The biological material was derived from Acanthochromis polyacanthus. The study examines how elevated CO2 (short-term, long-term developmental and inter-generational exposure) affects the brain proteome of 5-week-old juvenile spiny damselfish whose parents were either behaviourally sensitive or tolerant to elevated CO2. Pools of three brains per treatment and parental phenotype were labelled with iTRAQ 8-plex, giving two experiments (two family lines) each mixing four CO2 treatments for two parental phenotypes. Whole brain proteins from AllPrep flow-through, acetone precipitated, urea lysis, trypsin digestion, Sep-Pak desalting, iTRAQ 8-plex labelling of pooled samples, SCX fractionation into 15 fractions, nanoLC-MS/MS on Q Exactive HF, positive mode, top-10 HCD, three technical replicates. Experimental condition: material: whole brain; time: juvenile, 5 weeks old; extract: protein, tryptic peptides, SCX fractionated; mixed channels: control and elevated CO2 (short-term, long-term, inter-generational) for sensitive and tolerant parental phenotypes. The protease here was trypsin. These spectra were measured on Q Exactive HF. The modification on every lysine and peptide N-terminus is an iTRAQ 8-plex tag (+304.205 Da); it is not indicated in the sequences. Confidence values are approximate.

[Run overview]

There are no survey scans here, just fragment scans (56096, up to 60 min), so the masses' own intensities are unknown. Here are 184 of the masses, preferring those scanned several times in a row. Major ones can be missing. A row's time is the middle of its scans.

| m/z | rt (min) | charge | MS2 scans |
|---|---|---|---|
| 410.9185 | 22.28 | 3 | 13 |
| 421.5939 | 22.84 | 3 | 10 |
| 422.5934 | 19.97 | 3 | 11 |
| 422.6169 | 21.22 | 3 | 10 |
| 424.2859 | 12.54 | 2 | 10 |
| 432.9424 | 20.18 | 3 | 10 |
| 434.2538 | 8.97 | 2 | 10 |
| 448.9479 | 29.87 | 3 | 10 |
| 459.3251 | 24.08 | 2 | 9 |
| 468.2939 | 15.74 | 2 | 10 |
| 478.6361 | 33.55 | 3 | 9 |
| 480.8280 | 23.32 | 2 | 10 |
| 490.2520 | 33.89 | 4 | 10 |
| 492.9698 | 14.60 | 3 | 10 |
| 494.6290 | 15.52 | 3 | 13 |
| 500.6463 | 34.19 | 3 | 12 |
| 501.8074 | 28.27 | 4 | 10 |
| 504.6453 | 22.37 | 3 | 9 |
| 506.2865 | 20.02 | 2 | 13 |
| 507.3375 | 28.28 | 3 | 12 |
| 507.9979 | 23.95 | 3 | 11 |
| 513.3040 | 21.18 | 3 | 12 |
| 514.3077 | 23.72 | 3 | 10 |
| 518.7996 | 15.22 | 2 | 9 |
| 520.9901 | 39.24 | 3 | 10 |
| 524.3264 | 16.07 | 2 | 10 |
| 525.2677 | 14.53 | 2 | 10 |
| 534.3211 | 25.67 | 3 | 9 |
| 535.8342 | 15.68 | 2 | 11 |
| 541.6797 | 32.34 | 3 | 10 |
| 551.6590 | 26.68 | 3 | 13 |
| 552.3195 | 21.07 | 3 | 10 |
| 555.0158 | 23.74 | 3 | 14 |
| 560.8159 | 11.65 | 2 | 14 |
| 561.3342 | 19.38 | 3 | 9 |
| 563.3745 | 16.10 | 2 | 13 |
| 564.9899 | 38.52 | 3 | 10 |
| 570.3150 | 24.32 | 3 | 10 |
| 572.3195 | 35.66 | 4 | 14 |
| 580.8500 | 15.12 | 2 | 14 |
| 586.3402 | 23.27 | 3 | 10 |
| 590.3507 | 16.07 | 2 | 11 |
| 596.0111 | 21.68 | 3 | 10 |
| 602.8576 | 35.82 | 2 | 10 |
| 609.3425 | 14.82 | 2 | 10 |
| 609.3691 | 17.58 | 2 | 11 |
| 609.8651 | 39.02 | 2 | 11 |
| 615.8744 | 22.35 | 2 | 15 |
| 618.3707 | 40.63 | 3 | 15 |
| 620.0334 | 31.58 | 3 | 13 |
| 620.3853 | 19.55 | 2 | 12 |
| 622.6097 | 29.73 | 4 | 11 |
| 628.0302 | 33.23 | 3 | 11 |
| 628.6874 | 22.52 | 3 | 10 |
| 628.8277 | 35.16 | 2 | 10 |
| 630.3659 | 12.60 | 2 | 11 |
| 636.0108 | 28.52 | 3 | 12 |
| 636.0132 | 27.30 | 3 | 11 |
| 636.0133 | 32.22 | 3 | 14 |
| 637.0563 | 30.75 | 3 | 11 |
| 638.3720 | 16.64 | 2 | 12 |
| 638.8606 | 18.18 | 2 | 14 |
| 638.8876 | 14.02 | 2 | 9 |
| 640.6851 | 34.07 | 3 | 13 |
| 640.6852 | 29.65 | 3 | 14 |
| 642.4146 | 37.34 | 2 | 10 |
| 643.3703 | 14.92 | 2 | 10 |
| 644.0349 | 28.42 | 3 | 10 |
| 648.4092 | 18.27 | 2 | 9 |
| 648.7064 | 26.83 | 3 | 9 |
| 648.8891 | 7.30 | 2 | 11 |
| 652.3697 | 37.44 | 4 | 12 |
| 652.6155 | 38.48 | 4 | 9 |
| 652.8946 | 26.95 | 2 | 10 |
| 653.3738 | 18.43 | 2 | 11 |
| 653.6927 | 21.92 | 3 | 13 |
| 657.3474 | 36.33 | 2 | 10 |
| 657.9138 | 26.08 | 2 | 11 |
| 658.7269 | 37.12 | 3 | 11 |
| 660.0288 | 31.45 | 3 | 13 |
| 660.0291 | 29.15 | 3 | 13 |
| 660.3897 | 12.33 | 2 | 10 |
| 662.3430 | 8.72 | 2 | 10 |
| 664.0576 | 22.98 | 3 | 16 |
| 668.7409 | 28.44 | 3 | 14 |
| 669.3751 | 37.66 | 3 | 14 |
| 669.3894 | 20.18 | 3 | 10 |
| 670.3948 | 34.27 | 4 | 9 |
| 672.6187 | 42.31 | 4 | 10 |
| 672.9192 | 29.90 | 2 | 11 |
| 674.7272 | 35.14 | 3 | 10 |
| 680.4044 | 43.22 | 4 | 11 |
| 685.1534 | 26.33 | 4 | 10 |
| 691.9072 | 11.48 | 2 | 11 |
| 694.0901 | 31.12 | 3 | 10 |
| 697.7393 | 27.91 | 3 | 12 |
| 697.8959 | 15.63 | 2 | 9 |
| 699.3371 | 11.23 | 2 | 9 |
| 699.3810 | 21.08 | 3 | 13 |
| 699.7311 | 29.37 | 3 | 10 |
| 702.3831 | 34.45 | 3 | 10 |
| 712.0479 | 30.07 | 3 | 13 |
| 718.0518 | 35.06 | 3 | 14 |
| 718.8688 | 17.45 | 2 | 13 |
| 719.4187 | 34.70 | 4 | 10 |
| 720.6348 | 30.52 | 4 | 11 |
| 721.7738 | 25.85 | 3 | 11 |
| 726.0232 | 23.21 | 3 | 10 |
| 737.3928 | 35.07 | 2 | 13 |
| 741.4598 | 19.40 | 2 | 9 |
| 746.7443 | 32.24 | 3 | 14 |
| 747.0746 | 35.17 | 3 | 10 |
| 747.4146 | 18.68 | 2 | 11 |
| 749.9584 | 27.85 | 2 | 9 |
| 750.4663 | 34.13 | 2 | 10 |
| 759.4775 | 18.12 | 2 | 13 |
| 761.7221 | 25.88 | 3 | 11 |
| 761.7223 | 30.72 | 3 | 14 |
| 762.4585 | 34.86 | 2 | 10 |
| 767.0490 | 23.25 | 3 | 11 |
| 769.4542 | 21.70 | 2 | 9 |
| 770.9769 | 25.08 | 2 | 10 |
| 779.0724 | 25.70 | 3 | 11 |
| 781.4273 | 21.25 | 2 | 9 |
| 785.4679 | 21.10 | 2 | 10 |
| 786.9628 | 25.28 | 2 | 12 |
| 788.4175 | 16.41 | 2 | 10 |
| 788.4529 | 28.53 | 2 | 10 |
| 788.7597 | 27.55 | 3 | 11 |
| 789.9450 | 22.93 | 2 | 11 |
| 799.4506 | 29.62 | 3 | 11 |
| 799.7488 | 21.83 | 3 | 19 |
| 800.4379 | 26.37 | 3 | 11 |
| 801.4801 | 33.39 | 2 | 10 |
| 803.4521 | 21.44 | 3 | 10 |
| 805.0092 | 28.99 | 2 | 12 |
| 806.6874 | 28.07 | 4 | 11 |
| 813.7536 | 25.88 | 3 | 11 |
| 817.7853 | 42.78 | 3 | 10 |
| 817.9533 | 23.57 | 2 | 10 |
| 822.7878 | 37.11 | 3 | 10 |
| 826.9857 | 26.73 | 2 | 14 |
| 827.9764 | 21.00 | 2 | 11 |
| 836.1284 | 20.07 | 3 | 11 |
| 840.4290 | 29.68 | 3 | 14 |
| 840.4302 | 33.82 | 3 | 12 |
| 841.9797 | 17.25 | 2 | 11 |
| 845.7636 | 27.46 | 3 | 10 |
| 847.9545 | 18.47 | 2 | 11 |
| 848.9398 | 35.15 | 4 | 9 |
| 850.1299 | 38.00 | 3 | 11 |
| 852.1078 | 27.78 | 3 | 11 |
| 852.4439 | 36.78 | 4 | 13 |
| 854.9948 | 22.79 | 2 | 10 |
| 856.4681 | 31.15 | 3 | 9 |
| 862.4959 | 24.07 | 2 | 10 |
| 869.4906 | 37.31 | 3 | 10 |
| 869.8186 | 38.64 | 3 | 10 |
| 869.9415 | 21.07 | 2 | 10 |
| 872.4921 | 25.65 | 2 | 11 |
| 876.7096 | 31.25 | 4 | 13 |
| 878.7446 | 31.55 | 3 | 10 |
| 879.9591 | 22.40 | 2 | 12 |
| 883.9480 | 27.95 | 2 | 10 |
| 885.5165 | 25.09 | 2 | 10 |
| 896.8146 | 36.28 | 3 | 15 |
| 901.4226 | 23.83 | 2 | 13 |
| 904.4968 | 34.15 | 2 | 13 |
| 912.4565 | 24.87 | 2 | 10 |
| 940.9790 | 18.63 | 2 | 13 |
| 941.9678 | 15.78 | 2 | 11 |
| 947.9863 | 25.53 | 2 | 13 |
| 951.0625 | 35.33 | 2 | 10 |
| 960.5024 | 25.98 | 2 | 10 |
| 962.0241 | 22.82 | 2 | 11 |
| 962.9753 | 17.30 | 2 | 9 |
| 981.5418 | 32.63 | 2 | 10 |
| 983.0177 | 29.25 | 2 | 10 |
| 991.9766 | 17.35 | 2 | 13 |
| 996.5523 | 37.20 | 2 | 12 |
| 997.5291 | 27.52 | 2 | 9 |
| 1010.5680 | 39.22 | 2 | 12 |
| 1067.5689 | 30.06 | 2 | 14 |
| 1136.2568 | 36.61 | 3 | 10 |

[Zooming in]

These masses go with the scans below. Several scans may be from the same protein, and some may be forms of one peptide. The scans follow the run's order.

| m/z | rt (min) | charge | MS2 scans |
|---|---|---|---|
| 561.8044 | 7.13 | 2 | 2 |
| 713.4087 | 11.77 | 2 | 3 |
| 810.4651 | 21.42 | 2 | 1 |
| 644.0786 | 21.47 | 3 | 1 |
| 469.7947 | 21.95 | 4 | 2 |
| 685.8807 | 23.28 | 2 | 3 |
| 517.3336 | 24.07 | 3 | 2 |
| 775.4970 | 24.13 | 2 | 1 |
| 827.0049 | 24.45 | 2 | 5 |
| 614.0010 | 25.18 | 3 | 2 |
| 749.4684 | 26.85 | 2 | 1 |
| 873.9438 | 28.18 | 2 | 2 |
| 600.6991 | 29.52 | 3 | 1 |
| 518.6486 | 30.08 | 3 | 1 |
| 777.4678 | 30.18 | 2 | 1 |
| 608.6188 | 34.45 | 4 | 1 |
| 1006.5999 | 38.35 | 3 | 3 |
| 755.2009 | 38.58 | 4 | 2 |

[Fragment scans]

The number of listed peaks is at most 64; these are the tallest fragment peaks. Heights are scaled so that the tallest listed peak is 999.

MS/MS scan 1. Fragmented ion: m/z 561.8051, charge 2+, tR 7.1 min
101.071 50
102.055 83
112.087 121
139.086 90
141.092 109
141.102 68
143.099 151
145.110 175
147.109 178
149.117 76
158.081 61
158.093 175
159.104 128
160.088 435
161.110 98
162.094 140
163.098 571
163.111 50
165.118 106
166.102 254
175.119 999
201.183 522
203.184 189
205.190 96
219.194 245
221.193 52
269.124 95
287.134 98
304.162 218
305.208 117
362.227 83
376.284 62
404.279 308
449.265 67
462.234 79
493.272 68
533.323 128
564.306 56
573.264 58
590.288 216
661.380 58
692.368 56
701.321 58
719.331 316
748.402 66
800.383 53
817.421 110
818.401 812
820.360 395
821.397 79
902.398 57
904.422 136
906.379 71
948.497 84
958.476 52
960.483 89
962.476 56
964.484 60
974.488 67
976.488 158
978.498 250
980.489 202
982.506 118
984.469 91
Candidate: VEQSAER - high
Peak annotations: 175.119 -> y(1); 719.331 -> y(6); 404.279 -> b(1); 304.162 -> y(2); 590.288 -> y(5); 158.093 -> y(1)-NH3; 533.323 -> b(2); 112.087 -> imm R-NH3; 287.134 -> y(2)-NH3; 948.497 -> b(6); 102.055 -> imm E; 462.234 -> y(4); 376.284 -> a(1); 661.380 -> b(3); 701.321 -> y(6)-H2O; 573.264 -> y(5)-NH3; 101.071 -> imm Q

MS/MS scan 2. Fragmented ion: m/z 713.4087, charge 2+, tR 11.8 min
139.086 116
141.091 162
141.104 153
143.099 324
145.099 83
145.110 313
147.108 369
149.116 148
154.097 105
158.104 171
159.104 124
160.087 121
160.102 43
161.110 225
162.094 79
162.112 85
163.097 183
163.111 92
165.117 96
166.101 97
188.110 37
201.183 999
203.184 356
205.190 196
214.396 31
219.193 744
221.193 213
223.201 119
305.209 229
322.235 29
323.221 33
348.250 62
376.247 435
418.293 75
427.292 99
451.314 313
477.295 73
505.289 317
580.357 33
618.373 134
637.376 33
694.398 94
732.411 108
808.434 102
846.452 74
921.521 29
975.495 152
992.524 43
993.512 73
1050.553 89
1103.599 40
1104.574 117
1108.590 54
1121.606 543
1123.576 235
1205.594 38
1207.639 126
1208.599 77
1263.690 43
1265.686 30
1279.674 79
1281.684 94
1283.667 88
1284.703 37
Candidate: AELNNEK - high
Peak annotations: 376.247 -> b(1); 505.289 -> b(2); 451.314 -> y(1); 305.209 -> intact tag; 975.495 -> b(6); 618.373 -> b(3); 732.411 -> b(4); 808.434 -> y(4); 694.398 -> y(3); 1050.553 -> y(6); 846.452 -> b(5); 477.295 -> a(2); 348.250 -> a(1); 580.357 -> y(2); 921.521 -> y(5)

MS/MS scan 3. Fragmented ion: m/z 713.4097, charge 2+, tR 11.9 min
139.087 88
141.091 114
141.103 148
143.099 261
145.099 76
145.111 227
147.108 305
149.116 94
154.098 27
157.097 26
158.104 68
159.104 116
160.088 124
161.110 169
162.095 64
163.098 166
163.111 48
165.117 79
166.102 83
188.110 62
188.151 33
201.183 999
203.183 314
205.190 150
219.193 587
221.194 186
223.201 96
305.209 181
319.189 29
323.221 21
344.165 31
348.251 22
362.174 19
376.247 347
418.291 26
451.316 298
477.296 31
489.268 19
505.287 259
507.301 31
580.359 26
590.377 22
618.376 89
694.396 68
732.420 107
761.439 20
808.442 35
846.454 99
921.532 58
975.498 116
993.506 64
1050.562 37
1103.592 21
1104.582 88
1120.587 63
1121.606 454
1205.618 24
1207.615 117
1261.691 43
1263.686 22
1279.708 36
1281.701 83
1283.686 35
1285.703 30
The same precursor as scan 2 and at about the same time. The peaks in common include scan 2's b(5), b(6), y(1), y(2), y(3), y(4), y(5) and y(6).
Candidate: AELNNEK - high
Peak annotations: 376.247 -> b(1); 451.316 -> y(1); 505.287 -> b(2); 305.209 -> intact tag; 975.498 -> b(6); 732.420 -> b(4); 846.454 -> b(5); 618.376 -> b(3); 694.396 -> y(3); 921.532 -> y(5); 1050.562 -> y(6); 808.442 -> y(4); 477.296 -> a(2); 580.359 -> y(2); 590.377 -> a(3); 348.251 -> a(1)

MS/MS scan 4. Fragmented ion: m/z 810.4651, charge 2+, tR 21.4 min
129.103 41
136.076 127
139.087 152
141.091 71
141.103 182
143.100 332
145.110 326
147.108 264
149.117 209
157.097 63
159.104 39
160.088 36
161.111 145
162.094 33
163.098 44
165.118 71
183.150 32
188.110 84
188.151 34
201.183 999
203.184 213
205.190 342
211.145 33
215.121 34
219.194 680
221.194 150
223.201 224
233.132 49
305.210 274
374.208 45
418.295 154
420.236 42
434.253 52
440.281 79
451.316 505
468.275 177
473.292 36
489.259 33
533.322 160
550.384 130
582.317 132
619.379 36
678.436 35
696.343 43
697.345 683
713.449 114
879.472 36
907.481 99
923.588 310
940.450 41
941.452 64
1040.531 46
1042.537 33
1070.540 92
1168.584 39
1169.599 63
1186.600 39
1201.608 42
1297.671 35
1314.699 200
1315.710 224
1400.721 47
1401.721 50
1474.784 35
Candidate: YNDPIYVK - high
Peak annotations: 697.345 -> b(3); 451.316 -> y(1); 923.588 -> y(5); 305.210 -> intact tag; 468.275 -> b(1); 582.317 -> b(2); 550.384 -> y(2); 136.076 -> imm Y; 713.449 -> y(3); 907.481 -> b(5); 1070.540 -> b(6); 440.281 -> a(1); 374.208 -> int PIY

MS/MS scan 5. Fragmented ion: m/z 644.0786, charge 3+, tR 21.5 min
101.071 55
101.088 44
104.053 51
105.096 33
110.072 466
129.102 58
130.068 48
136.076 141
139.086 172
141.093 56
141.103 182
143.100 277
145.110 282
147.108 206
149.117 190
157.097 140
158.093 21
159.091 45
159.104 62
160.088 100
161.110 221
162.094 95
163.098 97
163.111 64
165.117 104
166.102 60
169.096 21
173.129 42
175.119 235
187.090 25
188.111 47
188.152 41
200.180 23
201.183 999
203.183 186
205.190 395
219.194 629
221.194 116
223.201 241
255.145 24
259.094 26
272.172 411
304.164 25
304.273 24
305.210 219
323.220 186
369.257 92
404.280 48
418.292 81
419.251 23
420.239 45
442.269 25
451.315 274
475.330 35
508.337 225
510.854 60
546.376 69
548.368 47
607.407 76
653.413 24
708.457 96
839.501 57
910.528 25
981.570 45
Candidate: KVIAAMTVGK - fairly high
Peak annotations: 451.315 -> y(1); 508.337 -> y(2); 305.210 -> intact tag; 708.457 -> y(4); 369.257 -> b(1)++; 607.407 -> y(3); 546.376 -> b(5)++; 510.854 -> b(4)++; 839.501 -> y(5); 104.053 -> imm M; 981.570 -> y(7); 475.330 -> b(3)++; 910.528 -> y(6); 653.413 -> b(7)-H2O++

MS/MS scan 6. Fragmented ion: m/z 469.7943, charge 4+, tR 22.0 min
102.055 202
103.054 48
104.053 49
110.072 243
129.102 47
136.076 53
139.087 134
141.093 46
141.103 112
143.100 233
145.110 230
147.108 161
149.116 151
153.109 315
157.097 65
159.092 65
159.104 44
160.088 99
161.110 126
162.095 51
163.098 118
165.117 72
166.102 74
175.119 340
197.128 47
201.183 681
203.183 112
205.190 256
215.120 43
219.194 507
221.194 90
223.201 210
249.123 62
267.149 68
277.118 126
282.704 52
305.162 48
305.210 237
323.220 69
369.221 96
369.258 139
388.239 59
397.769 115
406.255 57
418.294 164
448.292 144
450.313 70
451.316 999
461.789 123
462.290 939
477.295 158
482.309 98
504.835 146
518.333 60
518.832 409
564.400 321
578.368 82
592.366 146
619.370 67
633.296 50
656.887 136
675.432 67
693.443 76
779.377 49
Candidate: KGEIFELK - high
Peak annotations: 451.316 -> y(1); 462.290 -> b(3)++; 518.832 -> b(4)++; 564.400 -> y(2); 305.210 -> intact tag; 102.055 -> imm E; 592.366 -> b(5)++; 369.258 -> b(1)++; 656.887 -> b(6)++; 397.769 -> b(2)++; 693.443 -> y(3); 675.432 -> y(3)-H2O; 282.704 -> y(2)++

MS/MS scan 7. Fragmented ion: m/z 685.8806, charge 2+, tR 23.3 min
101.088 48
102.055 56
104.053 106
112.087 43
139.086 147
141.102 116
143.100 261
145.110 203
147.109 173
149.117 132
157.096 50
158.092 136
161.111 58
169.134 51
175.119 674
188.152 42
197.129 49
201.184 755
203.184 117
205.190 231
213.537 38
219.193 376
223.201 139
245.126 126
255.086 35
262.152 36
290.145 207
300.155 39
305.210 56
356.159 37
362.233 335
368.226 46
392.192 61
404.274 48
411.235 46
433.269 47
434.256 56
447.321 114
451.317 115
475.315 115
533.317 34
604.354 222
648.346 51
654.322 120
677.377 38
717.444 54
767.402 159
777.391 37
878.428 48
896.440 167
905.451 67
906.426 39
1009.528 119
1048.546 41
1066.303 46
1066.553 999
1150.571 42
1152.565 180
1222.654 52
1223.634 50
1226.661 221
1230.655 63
Candidate: GLEISGTFSR - high
Peak annotations: 175.119 -> y(1); 362.233 -> b(1); 604.354 -> b(3); 896.440 -> y(8); 767.402 -> y(7); 158.092 -> y(1)-NH3; 245.126 -> y(2)-NH3; 654.322 -> y(6); 1009.528 -> y(9); 475.315 -> b(2); 447.321 -> a(2); 392.192 -> y(3)-NH3; 305.210 -> intact tag; 102.055 -> imm E; 717.444 -> b(4); 878.428 -> y(8)-H2O; 112.087 -> imm R-NH3; 677.377 -> precursor-NH3++; 262.152 -> y(2)

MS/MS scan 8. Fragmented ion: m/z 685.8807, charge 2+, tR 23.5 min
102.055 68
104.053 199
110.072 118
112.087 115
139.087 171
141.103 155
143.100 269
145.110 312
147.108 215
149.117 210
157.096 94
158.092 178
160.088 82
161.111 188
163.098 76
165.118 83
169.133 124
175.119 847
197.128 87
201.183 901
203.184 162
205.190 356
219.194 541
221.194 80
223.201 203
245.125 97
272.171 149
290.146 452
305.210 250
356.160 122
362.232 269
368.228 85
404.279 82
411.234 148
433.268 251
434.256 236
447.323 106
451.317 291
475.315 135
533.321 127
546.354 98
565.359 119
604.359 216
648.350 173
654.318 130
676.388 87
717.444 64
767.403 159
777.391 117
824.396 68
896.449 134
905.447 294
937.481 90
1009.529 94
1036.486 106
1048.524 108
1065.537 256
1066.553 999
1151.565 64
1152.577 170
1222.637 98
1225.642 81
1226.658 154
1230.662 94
Same precursor as scan 7 and at about the same time. Recurring here: that scan's b(2), b(3), b(4), y(1), y(6), y(7), y(8) and y(9).
Candidate: GLEISGTFSR - high
Peak annotations: 175.119 -> y(1); 362.232 -> b(1); 305.210 -> intact tag; 604.359 -> b(3); 158.092 -> y(1)-NH3; 767.403 -> y(7); 475.315 -> b(2); 896.449 -> y(8); 654.318 -> y(6); 112.087 -> imm R-NH3; 447.323 -> a(2); 245.125 -> y(2)-NH3; 1009.529 -> y(9); 102.055 -> imm E; 717.444 -> b(4)
Apparently also in the isolation window: EVDEQMLNVQNK, 3+, precursor 685.70. Ions: 451.317 -> y(1); 533.321 -> b(2); 565.359 -> y(2); 648.350 -> b(3); 777.391 -> b(4); 905.447 -> b(5); 1036.486 -> b(6)

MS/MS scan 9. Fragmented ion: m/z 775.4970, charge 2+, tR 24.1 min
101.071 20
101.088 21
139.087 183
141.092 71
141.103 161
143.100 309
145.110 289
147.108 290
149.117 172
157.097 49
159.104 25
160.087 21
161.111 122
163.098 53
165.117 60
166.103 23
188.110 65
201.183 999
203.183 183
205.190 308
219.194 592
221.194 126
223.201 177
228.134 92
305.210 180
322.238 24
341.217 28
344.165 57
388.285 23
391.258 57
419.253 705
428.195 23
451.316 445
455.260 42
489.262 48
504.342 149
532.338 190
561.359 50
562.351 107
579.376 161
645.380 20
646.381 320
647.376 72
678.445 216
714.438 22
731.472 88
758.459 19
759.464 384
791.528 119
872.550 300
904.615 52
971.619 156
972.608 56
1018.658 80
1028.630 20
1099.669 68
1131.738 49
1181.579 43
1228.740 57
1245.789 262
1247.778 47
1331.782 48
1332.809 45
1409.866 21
Candidate: NINLIVQK - high
Peak annotations: 419.253 -> b(1); 451.316 -> y(1); 759.464 -> b(4); 646.381 -> b(3); 872.550 -> b(5); 678.445 -> y(3); 532.338 -> b(2); 305.210 -> intact tag; 579.376 -> y(2); 971.619 -> b(6); 504.342 -> a(2); 791.528 -> y(4); 562.351 -> y(2)-NH3; 731.472 -> a(4); 1018.658 -> y(6); 1099.669 -> b(7); 391.258 -> a(1); 904.615 -> y(5); 1131.738 -> y(7); 341.217 -> int INL; 101.071 -> imm Q

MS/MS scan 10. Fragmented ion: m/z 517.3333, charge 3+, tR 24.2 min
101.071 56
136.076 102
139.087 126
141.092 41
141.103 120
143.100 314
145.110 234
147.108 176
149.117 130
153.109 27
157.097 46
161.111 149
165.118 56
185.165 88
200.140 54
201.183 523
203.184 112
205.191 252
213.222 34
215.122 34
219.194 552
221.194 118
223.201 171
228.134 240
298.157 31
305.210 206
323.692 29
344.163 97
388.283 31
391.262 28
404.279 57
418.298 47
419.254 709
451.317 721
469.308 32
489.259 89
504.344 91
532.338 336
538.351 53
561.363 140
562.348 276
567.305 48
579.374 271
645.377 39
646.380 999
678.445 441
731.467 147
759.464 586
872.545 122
Same neutral mass as scan 9, at another charge and at about the same time. Recurring here: scan 9's b(1), b(2), b(3), b(4), b(5), y(1), y(2) and y(3).
Candidate: NINLIVQK - high
Peak annotations: 646.380 -> b(3); 451.317 -> y(1); 419.254 -> b(1); 759.464 -> b(4); 678.445 -> y(3); 532.338 -> b(2); 562.348 -> y(2)-NH3; 579.374 -> y(2); 228.134 -> int IN; 305.210 -> intact tag; 731.467 -> a(4); 561.363 -> y(2)-H2O; 872.545 -> b(5); 504.344 -> a(2); 101.071 -> imm Q; 200.140 -> int IN-CO; 391.262 -> a(1)

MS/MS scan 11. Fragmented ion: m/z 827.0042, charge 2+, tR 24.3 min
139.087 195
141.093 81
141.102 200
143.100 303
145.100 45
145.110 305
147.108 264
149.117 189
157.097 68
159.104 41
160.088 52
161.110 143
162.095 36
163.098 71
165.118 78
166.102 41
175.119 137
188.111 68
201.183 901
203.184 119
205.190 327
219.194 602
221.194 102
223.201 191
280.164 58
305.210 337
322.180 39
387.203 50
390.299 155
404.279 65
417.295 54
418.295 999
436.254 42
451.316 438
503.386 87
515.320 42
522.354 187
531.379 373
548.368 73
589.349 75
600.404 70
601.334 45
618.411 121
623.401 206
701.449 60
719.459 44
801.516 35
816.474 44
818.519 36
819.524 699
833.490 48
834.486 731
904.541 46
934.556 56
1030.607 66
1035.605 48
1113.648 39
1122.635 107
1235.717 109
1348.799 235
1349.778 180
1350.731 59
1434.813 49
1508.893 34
Candidate: LLSTDPVTAK - high
Peak annotations: 418.295 -> b(1); 834.486 -> b(5); 819.524 -> y(5); 451.316 -> y(1); 531.379 -> b(2); 305.210 -> intact tag; 623.401 -> y(3); 522.354 -> y(2); 390.299 -> a(1); 618.411 -> b(3); 1235.717 -> y(9); 1122.635 -> y(8); 503.386 -> a(2); 600.404 -> b(3)-H2O; 1030.607 -> b(7); 701.449 -> b(4)-H2O; 934.556 -> y(6); 1035.605 -> y(7); 719.459 -> b(4); 816.474 -> b(5)-H2O; 1113.648 -> b(8)-H2O; 801.516 -> y(5)-H2O

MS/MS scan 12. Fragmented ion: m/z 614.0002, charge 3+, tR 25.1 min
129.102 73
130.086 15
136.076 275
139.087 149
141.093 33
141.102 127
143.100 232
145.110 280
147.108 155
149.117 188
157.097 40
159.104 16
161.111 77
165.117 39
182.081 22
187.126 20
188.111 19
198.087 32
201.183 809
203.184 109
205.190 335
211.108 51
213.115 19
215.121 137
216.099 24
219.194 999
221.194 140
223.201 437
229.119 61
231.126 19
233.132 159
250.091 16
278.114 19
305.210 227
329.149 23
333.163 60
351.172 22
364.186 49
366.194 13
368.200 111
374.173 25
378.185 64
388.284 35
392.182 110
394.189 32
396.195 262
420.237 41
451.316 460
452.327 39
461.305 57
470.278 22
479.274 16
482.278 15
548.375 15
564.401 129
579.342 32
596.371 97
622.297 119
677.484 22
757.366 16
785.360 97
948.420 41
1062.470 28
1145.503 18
Candidate: DSDYYNTLLK - high
Peak annotations: 451.316 -> y(1); 136.076 -> imm Y; 305.210 -> intact tag; 564.401 -> y(2); 622.297 -> b(3); 785.360 -> b(4); 948.420 -> b(5); 420.237 -> b(1); 1062.470 -> b(6); 677.484 -> y(3); 1145.503 -> b(7)-H2O; 757.366 -> a(4); 479.274 -> a(2)

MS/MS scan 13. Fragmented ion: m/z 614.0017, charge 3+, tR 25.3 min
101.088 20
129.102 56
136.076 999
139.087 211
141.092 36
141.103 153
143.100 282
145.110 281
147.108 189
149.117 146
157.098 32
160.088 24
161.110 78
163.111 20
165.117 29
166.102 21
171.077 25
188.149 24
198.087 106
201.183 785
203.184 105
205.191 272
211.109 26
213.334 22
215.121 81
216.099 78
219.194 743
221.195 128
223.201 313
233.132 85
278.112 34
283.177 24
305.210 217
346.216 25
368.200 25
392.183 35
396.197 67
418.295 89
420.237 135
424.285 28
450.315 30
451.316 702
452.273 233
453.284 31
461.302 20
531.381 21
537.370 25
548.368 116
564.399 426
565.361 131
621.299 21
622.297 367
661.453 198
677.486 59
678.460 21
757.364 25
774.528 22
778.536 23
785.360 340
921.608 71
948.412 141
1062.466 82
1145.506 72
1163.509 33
The same precursor as scan 12 and at about the same time. Shared peaks include scan 12's b(1), b(3), b(4), b(5), b(6), y(1), y(2) and y(3).
Candidate: DSDYYNTLLK - high
Peak annotations: 136.076 -> imm Y; 451.316 -> y(1); 564.399 -> y(2); 622.297 -> b(3); 785.360 -> b(4); 305.210 -> intact tag; 948.412 -> b(5); 420.237 -> b(1); 1062.466 -> b(6); 1145.506 -> b(7)-H2O; 677.486 -> y(3); 1163.509 -> b(7); 757.364 -> a(4); 778.536 -> y(4)

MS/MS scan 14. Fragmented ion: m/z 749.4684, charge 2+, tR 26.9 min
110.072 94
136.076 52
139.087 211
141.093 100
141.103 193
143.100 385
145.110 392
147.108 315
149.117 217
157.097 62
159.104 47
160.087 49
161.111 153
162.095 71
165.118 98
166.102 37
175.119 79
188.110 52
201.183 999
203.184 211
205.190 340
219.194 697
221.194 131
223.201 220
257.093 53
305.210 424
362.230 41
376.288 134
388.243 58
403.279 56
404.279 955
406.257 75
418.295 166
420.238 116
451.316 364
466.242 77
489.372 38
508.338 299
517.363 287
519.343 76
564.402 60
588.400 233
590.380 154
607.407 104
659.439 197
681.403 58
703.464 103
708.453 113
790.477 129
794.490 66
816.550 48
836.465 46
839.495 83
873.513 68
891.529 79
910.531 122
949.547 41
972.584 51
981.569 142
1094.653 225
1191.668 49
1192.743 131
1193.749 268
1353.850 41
Against scan 5, this peptide measures about 432.29 Da lighter. Recurring here: that scan's y(1), y(2), y(3), y(4), y(5), y(6) and y(7).
Candidate: VIAAMTVGK - high
Peak annotations: 404.279 -> b(1); 305.210 -> intact tag; 451.316 -> y(1); 508.338 -> y(2); 517.363 -> b(2); 588.400 -> b(3); 1094.653 -> y(8); 659.439 -> b(4); 590.380 -> y(3)-NH3; 981.569 -> y(7); 376.288 -> a(1); 790.477 -> b(5); 910.531 -> y(6); 708.453 -> y(4); 607.407 -> y(3); 839.495 -> y(5); 891.529 -> b(6); 873.513 -> b(6)-H2O; 972.584 -> b(7)-H2O; 489.372 -> a(2)

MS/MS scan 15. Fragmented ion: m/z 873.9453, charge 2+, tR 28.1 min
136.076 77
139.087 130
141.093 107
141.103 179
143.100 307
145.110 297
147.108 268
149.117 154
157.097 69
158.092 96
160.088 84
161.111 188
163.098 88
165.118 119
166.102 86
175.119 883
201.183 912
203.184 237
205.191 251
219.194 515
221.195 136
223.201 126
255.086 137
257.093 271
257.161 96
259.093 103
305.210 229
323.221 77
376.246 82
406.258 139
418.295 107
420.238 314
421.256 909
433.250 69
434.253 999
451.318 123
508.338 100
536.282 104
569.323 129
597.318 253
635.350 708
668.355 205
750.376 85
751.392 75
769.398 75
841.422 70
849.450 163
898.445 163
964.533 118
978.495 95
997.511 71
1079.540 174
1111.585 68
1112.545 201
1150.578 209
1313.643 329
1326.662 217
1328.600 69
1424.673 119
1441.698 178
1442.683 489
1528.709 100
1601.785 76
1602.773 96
Candidate: EYATEVDVDFVR - high
Peak annotations: 434.253 -> b(1); 421.256 -> y(3); 175.119 -> y(1); 635.350 -> y(5); 1313.643 -> y(11); 597.318 -> b(2); 305.210 -> intact tag; 1326.662 -> b(9); 1150.578 -> y(10); 668.355 -> b(3); 1112.545 -> b(7); 1079.540 -> y(9); 898.445 -> b(5); 849.450 -> y(7); 406.258 -> a(1); 569.323 -> a(2); 536.282 -> y(4); 257.161 -> y(2)-NH3; 158.092 -> y(1)-NH3; 978.495 -> y(8); 750.376 -> y(6); 136.076 -> imm Y; 751.392 -> b(4)-H2O; 769.398 -> b(4); 997.511 -> b(6)

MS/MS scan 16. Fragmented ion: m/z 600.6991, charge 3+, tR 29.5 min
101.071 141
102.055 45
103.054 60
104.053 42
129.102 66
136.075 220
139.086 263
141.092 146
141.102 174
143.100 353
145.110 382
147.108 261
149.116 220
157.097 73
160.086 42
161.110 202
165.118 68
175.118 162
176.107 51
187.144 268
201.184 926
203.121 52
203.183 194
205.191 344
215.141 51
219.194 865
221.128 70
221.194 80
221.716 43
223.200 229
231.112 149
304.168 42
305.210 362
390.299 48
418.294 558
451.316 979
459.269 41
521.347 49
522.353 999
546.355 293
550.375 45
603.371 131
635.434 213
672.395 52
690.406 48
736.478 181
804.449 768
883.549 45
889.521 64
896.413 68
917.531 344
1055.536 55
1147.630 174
Candidate: LQGSNIFTIAK - high
Peak annotations: 522.353 -> y(2); 451.316 -> y(1); 804.449 -> b(5); 418.294 -> b(1); 305.210 -> intact tag; 917.531 -> b(6); 546.355 -> b(2); 635.434 -> y(3); 736.478 -> y(4); 1147.630 -> b(8)-H2O; 101.071 -> imm Q; 603.371 -> b(3); 672.395 -> b(4)-H2O; 690.406 -> b(4); 390.299 -> a(1); 883.549 -> y(5)

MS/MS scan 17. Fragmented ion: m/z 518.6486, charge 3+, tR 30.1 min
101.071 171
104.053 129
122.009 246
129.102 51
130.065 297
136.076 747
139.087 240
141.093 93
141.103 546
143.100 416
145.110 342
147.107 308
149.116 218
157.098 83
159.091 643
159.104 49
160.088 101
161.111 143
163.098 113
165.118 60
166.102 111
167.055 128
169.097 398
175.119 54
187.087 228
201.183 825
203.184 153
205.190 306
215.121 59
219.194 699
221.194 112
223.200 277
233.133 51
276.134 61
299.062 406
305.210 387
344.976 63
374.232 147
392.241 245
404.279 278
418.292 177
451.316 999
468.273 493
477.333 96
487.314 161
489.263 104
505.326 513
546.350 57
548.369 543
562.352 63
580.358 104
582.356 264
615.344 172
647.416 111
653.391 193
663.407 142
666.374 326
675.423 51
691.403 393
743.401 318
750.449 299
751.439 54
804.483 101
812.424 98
Candidate: SIWLPAMK - high
Peak annotations: 451.316 -> y(1); 159.091 -> imm W; 505.326 -> b(2); 691.403 -> b(3); 305.210 -> intact tag; 750.449 -> y(4); 582.356 -> y(2); 392.241 -> b(1); 653.391 -> y(3); 487.314 -> b(2)-H2O; 663.407 -> a(3); 104.053 -> imm M; 804.483 -> b(4); 477.333 -> a(2)

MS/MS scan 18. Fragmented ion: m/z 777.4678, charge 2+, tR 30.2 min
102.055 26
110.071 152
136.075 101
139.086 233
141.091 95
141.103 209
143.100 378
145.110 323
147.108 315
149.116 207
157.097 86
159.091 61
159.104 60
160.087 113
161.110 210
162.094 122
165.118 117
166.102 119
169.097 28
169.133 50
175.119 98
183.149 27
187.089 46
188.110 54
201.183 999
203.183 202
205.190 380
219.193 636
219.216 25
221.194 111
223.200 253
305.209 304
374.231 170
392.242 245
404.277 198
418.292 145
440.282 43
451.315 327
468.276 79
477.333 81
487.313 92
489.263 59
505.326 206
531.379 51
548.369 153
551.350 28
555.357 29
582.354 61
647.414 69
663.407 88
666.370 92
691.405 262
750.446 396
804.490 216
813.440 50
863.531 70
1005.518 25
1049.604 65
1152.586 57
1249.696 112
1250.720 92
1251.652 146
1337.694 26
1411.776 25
Same neutral mass as scan 17, in a different charge state and at about the same time. Recurring here: that scan's b(1), b(2), b(3), b(4), y(1), y(2) and y(4).
Candidate: SIWLPAMK - high
Peak annotations: 750.446 -> y(4); 451.315 -> y(1); 305.209 -> intact tag; 691.405 -> b(3); 392.242 -> b(1); 804.490 -> b(4); 505.326 -> b(2); 487.313 -> b(2)-H2O; 663.407 -> a(3); 477.333 -> a(2); 863.531 -> y(5); 1049.604 -> y(6); 159.091 -> imm W; 582.354 -> y(2)
Apparently also in the isolation window: VFDFYEK, 2+, precursor 778.43. Ions: 551.350 -> b(2); 666.370 -> b(3); 813.440 -> b(4); 1005.518 -> y(5); 1152.586 -> y(6)

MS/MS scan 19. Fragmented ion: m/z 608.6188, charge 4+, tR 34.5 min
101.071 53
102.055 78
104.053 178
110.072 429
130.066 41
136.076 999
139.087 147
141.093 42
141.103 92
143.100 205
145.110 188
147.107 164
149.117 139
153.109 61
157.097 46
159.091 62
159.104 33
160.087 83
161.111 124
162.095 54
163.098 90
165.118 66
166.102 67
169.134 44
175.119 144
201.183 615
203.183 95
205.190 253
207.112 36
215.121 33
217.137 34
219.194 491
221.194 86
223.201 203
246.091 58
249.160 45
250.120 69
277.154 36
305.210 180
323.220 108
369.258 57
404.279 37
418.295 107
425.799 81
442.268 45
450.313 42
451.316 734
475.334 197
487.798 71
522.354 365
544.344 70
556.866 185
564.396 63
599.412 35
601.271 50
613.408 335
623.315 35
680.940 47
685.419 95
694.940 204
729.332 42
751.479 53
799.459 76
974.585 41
Candidate: KLVYLYLMNYAK - high
Peak annotations: 136.076 -> imm Y; 451.316 -> y(1); 522.354 -> y(2); 613.408 -> b(5)++; 694.940 -> b(6)++; 475.334 -> b(3)++; 556.866 -> b(4)++; 305.210 -> intact tag; 104.053 -> imm M; 685.419 -> y(3); 425.799 -> b(2)++; 799.459 -> y(4); 369.258 -> b(1)++; 751.479 -> b(7)++

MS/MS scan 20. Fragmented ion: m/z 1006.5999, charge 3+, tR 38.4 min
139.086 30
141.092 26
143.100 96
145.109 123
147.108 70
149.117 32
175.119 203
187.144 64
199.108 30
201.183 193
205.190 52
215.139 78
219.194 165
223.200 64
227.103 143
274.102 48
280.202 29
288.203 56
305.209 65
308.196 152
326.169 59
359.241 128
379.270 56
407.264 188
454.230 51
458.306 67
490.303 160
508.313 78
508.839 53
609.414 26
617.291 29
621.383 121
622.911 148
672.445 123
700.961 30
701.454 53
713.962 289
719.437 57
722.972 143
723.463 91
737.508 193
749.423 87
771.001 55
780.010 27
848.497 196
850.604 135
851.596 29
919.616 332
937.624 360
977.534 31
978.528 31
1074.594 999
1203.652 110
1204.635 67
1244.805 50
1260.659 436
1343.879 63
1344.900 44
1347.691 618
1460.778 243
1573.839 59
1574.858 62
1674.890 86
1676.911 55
Candidate: KLSPPLVTLLSGEPEVQYVALR - high
Peak annotations: 1074.594 -> y(9); 1347.691 -> y(12); 1260.659 -> y(11); 937.624 -> b(3); 919.616 -> b(3)-H2O; 713.962 -> b(8)-H2O++; 1460.778 -> y(13); 175.119 -> y(1); 848.497 -> y(7); 737.508 -> b(1); 407.264 -> int PPLV; 308.196 -> int PPL; 622.911 -> b(6)++; 227.103 -> int EP; 722.972 -> b(8)++; 850.604 -> b(2); 359.241 -> y(3); 672.445 -> b(7)++; 621.383 -> y(5); 1203.652 -> y(10); 749.423 -> y(6); 1674.890 -> y(15); 215.139 -> int TL; 508.313 -> int PPLVT; 458.306 -> y(4); 187.144 -> int TL-CO; 1343.879 -> b(7); 1573.839 -> y(14); 326.169 -> int PEV; 288.203 -> y(2); 771.001 -> b(9)-NH3++; 508.839 -> b(4)-H2O++; 454.230 -> int PEVQ; 1244.805 -> b(6); 274.102 -> int SGE; 977.534 -> y(8); 199.108 -> int EP-CO; 617.291 -> int PEVQY

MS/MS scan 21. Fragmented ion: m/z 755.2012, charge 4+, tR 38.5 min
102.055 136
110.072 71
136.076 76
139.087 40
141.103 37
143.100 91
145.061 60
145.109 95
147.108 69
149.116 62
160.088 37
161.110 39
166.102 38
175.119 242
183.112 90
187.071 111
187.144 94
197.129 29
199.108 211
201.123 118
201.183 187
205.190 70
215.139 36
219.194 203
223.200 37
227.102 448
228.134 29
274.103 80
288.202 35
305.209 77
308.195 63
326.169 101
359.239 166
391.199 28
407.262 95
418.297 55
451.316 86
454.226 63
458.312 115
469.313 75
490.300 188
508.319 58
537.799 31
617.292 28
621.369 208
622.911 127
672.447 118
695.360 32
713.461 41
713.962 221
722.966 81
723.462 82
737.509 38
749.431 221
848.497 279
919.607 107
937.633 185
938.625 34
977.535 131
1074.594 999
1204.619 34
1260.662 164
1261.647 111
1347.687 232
The same neutral mass as scan 20, in a different charge state and at about the same time. Shared peaks include scan 20's y(4), y(5), y(6), y(7), y(8), y(9), y(11) and y(12).
Candidate: KLSPPLVTLLSGEPEVQYVALR - high
Peak annotations: 1074.594 -> y(9); 227.102 -> int EP; 848.497 -> y(7); 175.119 -> y(1); 1347.687 -> y(12); 713.962 -> b(8)-H2O++; 749.431 -> y(6); 199.108 -> int EP-CO; 621.369 -> y(5); 937.633 -> b(3); 359.239 -> y(3); 1260.662 -> y(11); 102.055 -> imm E; 977.535 -> y(8); 622.911 -> b(6)++; 201.123 -> int LS; 672.447 -> b(7)++; 458.312 -> y(4); 187.071 -> int GE; 919.607 -> b(3)-H2O; 326.169 -> int PEV; 407.262 -> int PPLV; 187.144 -> int TL-CO; 183.112 -> int LS-H2O; 723.462 -> b(8)++ isotope; 722.966 -> b(8)++; 274.103 -> int SGE; 136.076 -> imm Y; 469.313 -> b(3)++; 454.226 -> int PEVQ; 308.195 -> int PPL; 145.061 -> int SG; 737.509 -> b(1); 215.139 -> int TL; 288.202 -> y(2); 537.799 -> y(9)++; 228.134 -> int VQ; 197.129 -> int TL-H2O; 617.292 -> int PEVQY; 391.199 -> int VQY

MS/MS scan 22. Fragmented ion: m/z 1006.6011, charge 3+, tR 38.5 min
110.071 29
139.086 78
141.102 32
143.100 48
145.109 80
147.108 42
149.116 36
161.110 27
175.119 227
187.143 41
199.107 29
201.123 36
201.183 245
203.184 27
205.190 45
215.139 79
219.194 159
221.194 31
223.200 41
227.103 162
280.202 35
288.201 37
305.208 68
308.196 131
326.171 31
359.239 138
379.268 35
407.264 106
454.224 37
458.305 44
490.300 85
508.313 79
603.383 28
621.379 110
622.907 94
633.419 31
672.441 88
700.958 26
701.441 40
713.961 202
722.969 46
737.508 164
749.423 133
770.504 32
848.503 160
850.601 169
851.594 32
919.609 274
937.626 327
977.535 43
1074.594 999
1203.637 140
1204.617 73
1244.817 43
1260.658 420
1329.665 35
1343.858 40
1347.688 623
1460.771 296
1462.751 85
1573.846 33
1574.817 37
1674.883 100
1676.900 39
The same precursor as scan 20 and at about the same time. Recurring here: scan 20's y(8), y(9), y(10), y(11), y(12), y(13), y(14) and y(15).
Candidate: KLSPPLVTLLSGEPEVQYVALR - high
Peak annotations: 1074.594 -> y(9); 1347.688 -> y(12); 1260.658 -> y(11); 937.626 -> b(3); 1460.771 -> y(13); 919.609 -> b(3)-H2O; 175.119 -> y(1); 713.961 -> b(8)-H2O++; 850.601 -> b(2); 737.508 -> b(1); 227.103 -> int EP; 848.503 -> y(7); 1203.637 -> y(10); 359.239 -> y(3); 749.423 -> y(6); 308.196 -> int PPL; 621.379 -> y(5); 407.264 -> int PPLV; 1674.883 -> y(15); 622.907 -> b(6)++; 672.441 -> b(7)++; 215.139 -> int TL; 508.313 -> int PPLVT; 722.969 -> b(8)++; 458.305 -> y(4); 1244.817 -> b(6); 977.535 -> y(8); 187.143 -> int TL-CO; 288.201 -> y(2); 201.123 -> int LS; 1329.665 -> y(12)-H2O; 1573.846 -> y(14); 770.504 -> b(9)-H2O++; 326.171 -> int PEV; 199.107 -> int EP-CO

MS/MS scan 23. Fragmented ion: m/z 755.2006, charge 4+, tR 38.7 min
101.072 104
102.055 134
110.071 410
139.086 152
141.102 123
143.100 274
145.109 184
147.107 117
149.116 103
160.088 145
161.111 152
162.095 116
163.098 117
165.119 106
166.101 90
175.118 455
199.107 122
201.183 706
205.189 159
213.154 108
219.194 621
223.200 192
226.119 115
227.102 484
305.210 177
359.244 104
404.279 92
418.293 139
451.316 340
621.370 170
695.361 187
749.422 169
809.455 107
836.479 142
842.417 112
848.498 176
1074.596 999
Same precursor as scan 21 and at about the same time. The peaks in common include scan 21's y(1), y(3), y(5), y(6), y(7) and y(9).
Candidate: KLSPPLVTLLSGEPEVQYVALR - fairly high
Peak annotations: 1074.596 -> y(9); 175.118 -> y(1); 305.210 -> intact tag; 848.498 -> y(7); 621.370 -> y(5); 749.422 -> y(6); 102.055 -> imm E; 101.072 -> imm Q; 359.244 -> y(3)

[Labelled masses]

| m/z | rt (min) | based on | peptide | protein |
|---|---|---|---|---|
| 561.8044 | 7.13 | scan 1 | VEQSAER | AP complex subunit beta (A0A3Q1GQT5) |
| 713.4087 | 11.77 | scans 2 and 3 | AELNNEK | AP complex subunit beta (A0A3Q1GQT5) |
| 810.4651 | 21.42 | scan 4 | YNDPIYVK | AP complex subunit beta (A0A3Q1GQT5) |
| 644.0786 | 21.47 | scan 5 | KVIAAMTVGK | AP complex subunit beta (A0A3Q1GQT5) |
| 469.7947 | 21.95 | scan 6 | KGEIFELK | AP complex subunit beta (A0A3Q1GQT5) |
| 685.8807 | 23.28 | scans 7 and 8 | GLEISGTFSR | AP complex subunit beta (A0A3Q1GQT5) |
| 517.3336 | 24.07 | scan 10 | NINLIVQK | AP complex subunit beta (A0A3Q1GQT5) |
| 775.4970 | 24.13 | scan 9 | NINLIVQK | AP complex subunit beta (A0A3Q1GQT5) |
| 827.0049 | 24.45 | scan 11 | LLSTDPVTAK | AP complex subunit beta (A0A3Q1GQT5) |
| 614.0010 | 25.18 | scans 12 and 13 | DSDYYNTLLK | AP complex subunit beta (A0A3Q1GQT5) |
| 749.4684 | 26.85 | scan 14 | VIAAMTVGK | AP complex subunit beta (A0A3Q1GQT5) |
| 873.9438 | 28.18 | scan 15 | EYATEVDVDFVR | AP complex subunit beta (A0A3Q1GQT5) |
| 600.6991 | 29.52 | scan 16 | LQGSNIFTIAK | a variant or close relative of AP complex subunit beta (A0A3Q1GQT5) |
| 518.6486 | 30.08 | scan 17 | SIWLPAMK | a variant or close relative of AP complex subunit beta (A0A3Q1GQT5) |
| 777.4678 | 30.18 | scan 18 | SIWLPAMK | a variant or close relative of AP complex subunit beta (A0A3Q1GQT5) |
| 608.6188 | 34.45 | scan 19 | KLVYLYLMNYAK | AP complex subunit beta (A0A3Q1GQT5) |
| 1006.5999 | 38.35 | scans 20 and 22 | KLSPPLVTLLSGEPEVQYVALR | AP complex subunit beta (A0A3Q1GQT5) |
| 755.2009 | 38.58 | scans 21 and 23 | KLSPPLVTLLSGEPEVQYVALR | AP complex subunit beta (A0A3Q1GQT5) |

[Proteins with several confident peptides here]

- Scans 1, 2, 3, 4, 5, 6, 7, 8, 9, 10, 11, 12, 13, 14, 15, 16, 17, 18, 19, 20, 21, 22 and 23: 15 peptides of AP complex subunit beta (A0A3Q1GQT5) or of its close relatives.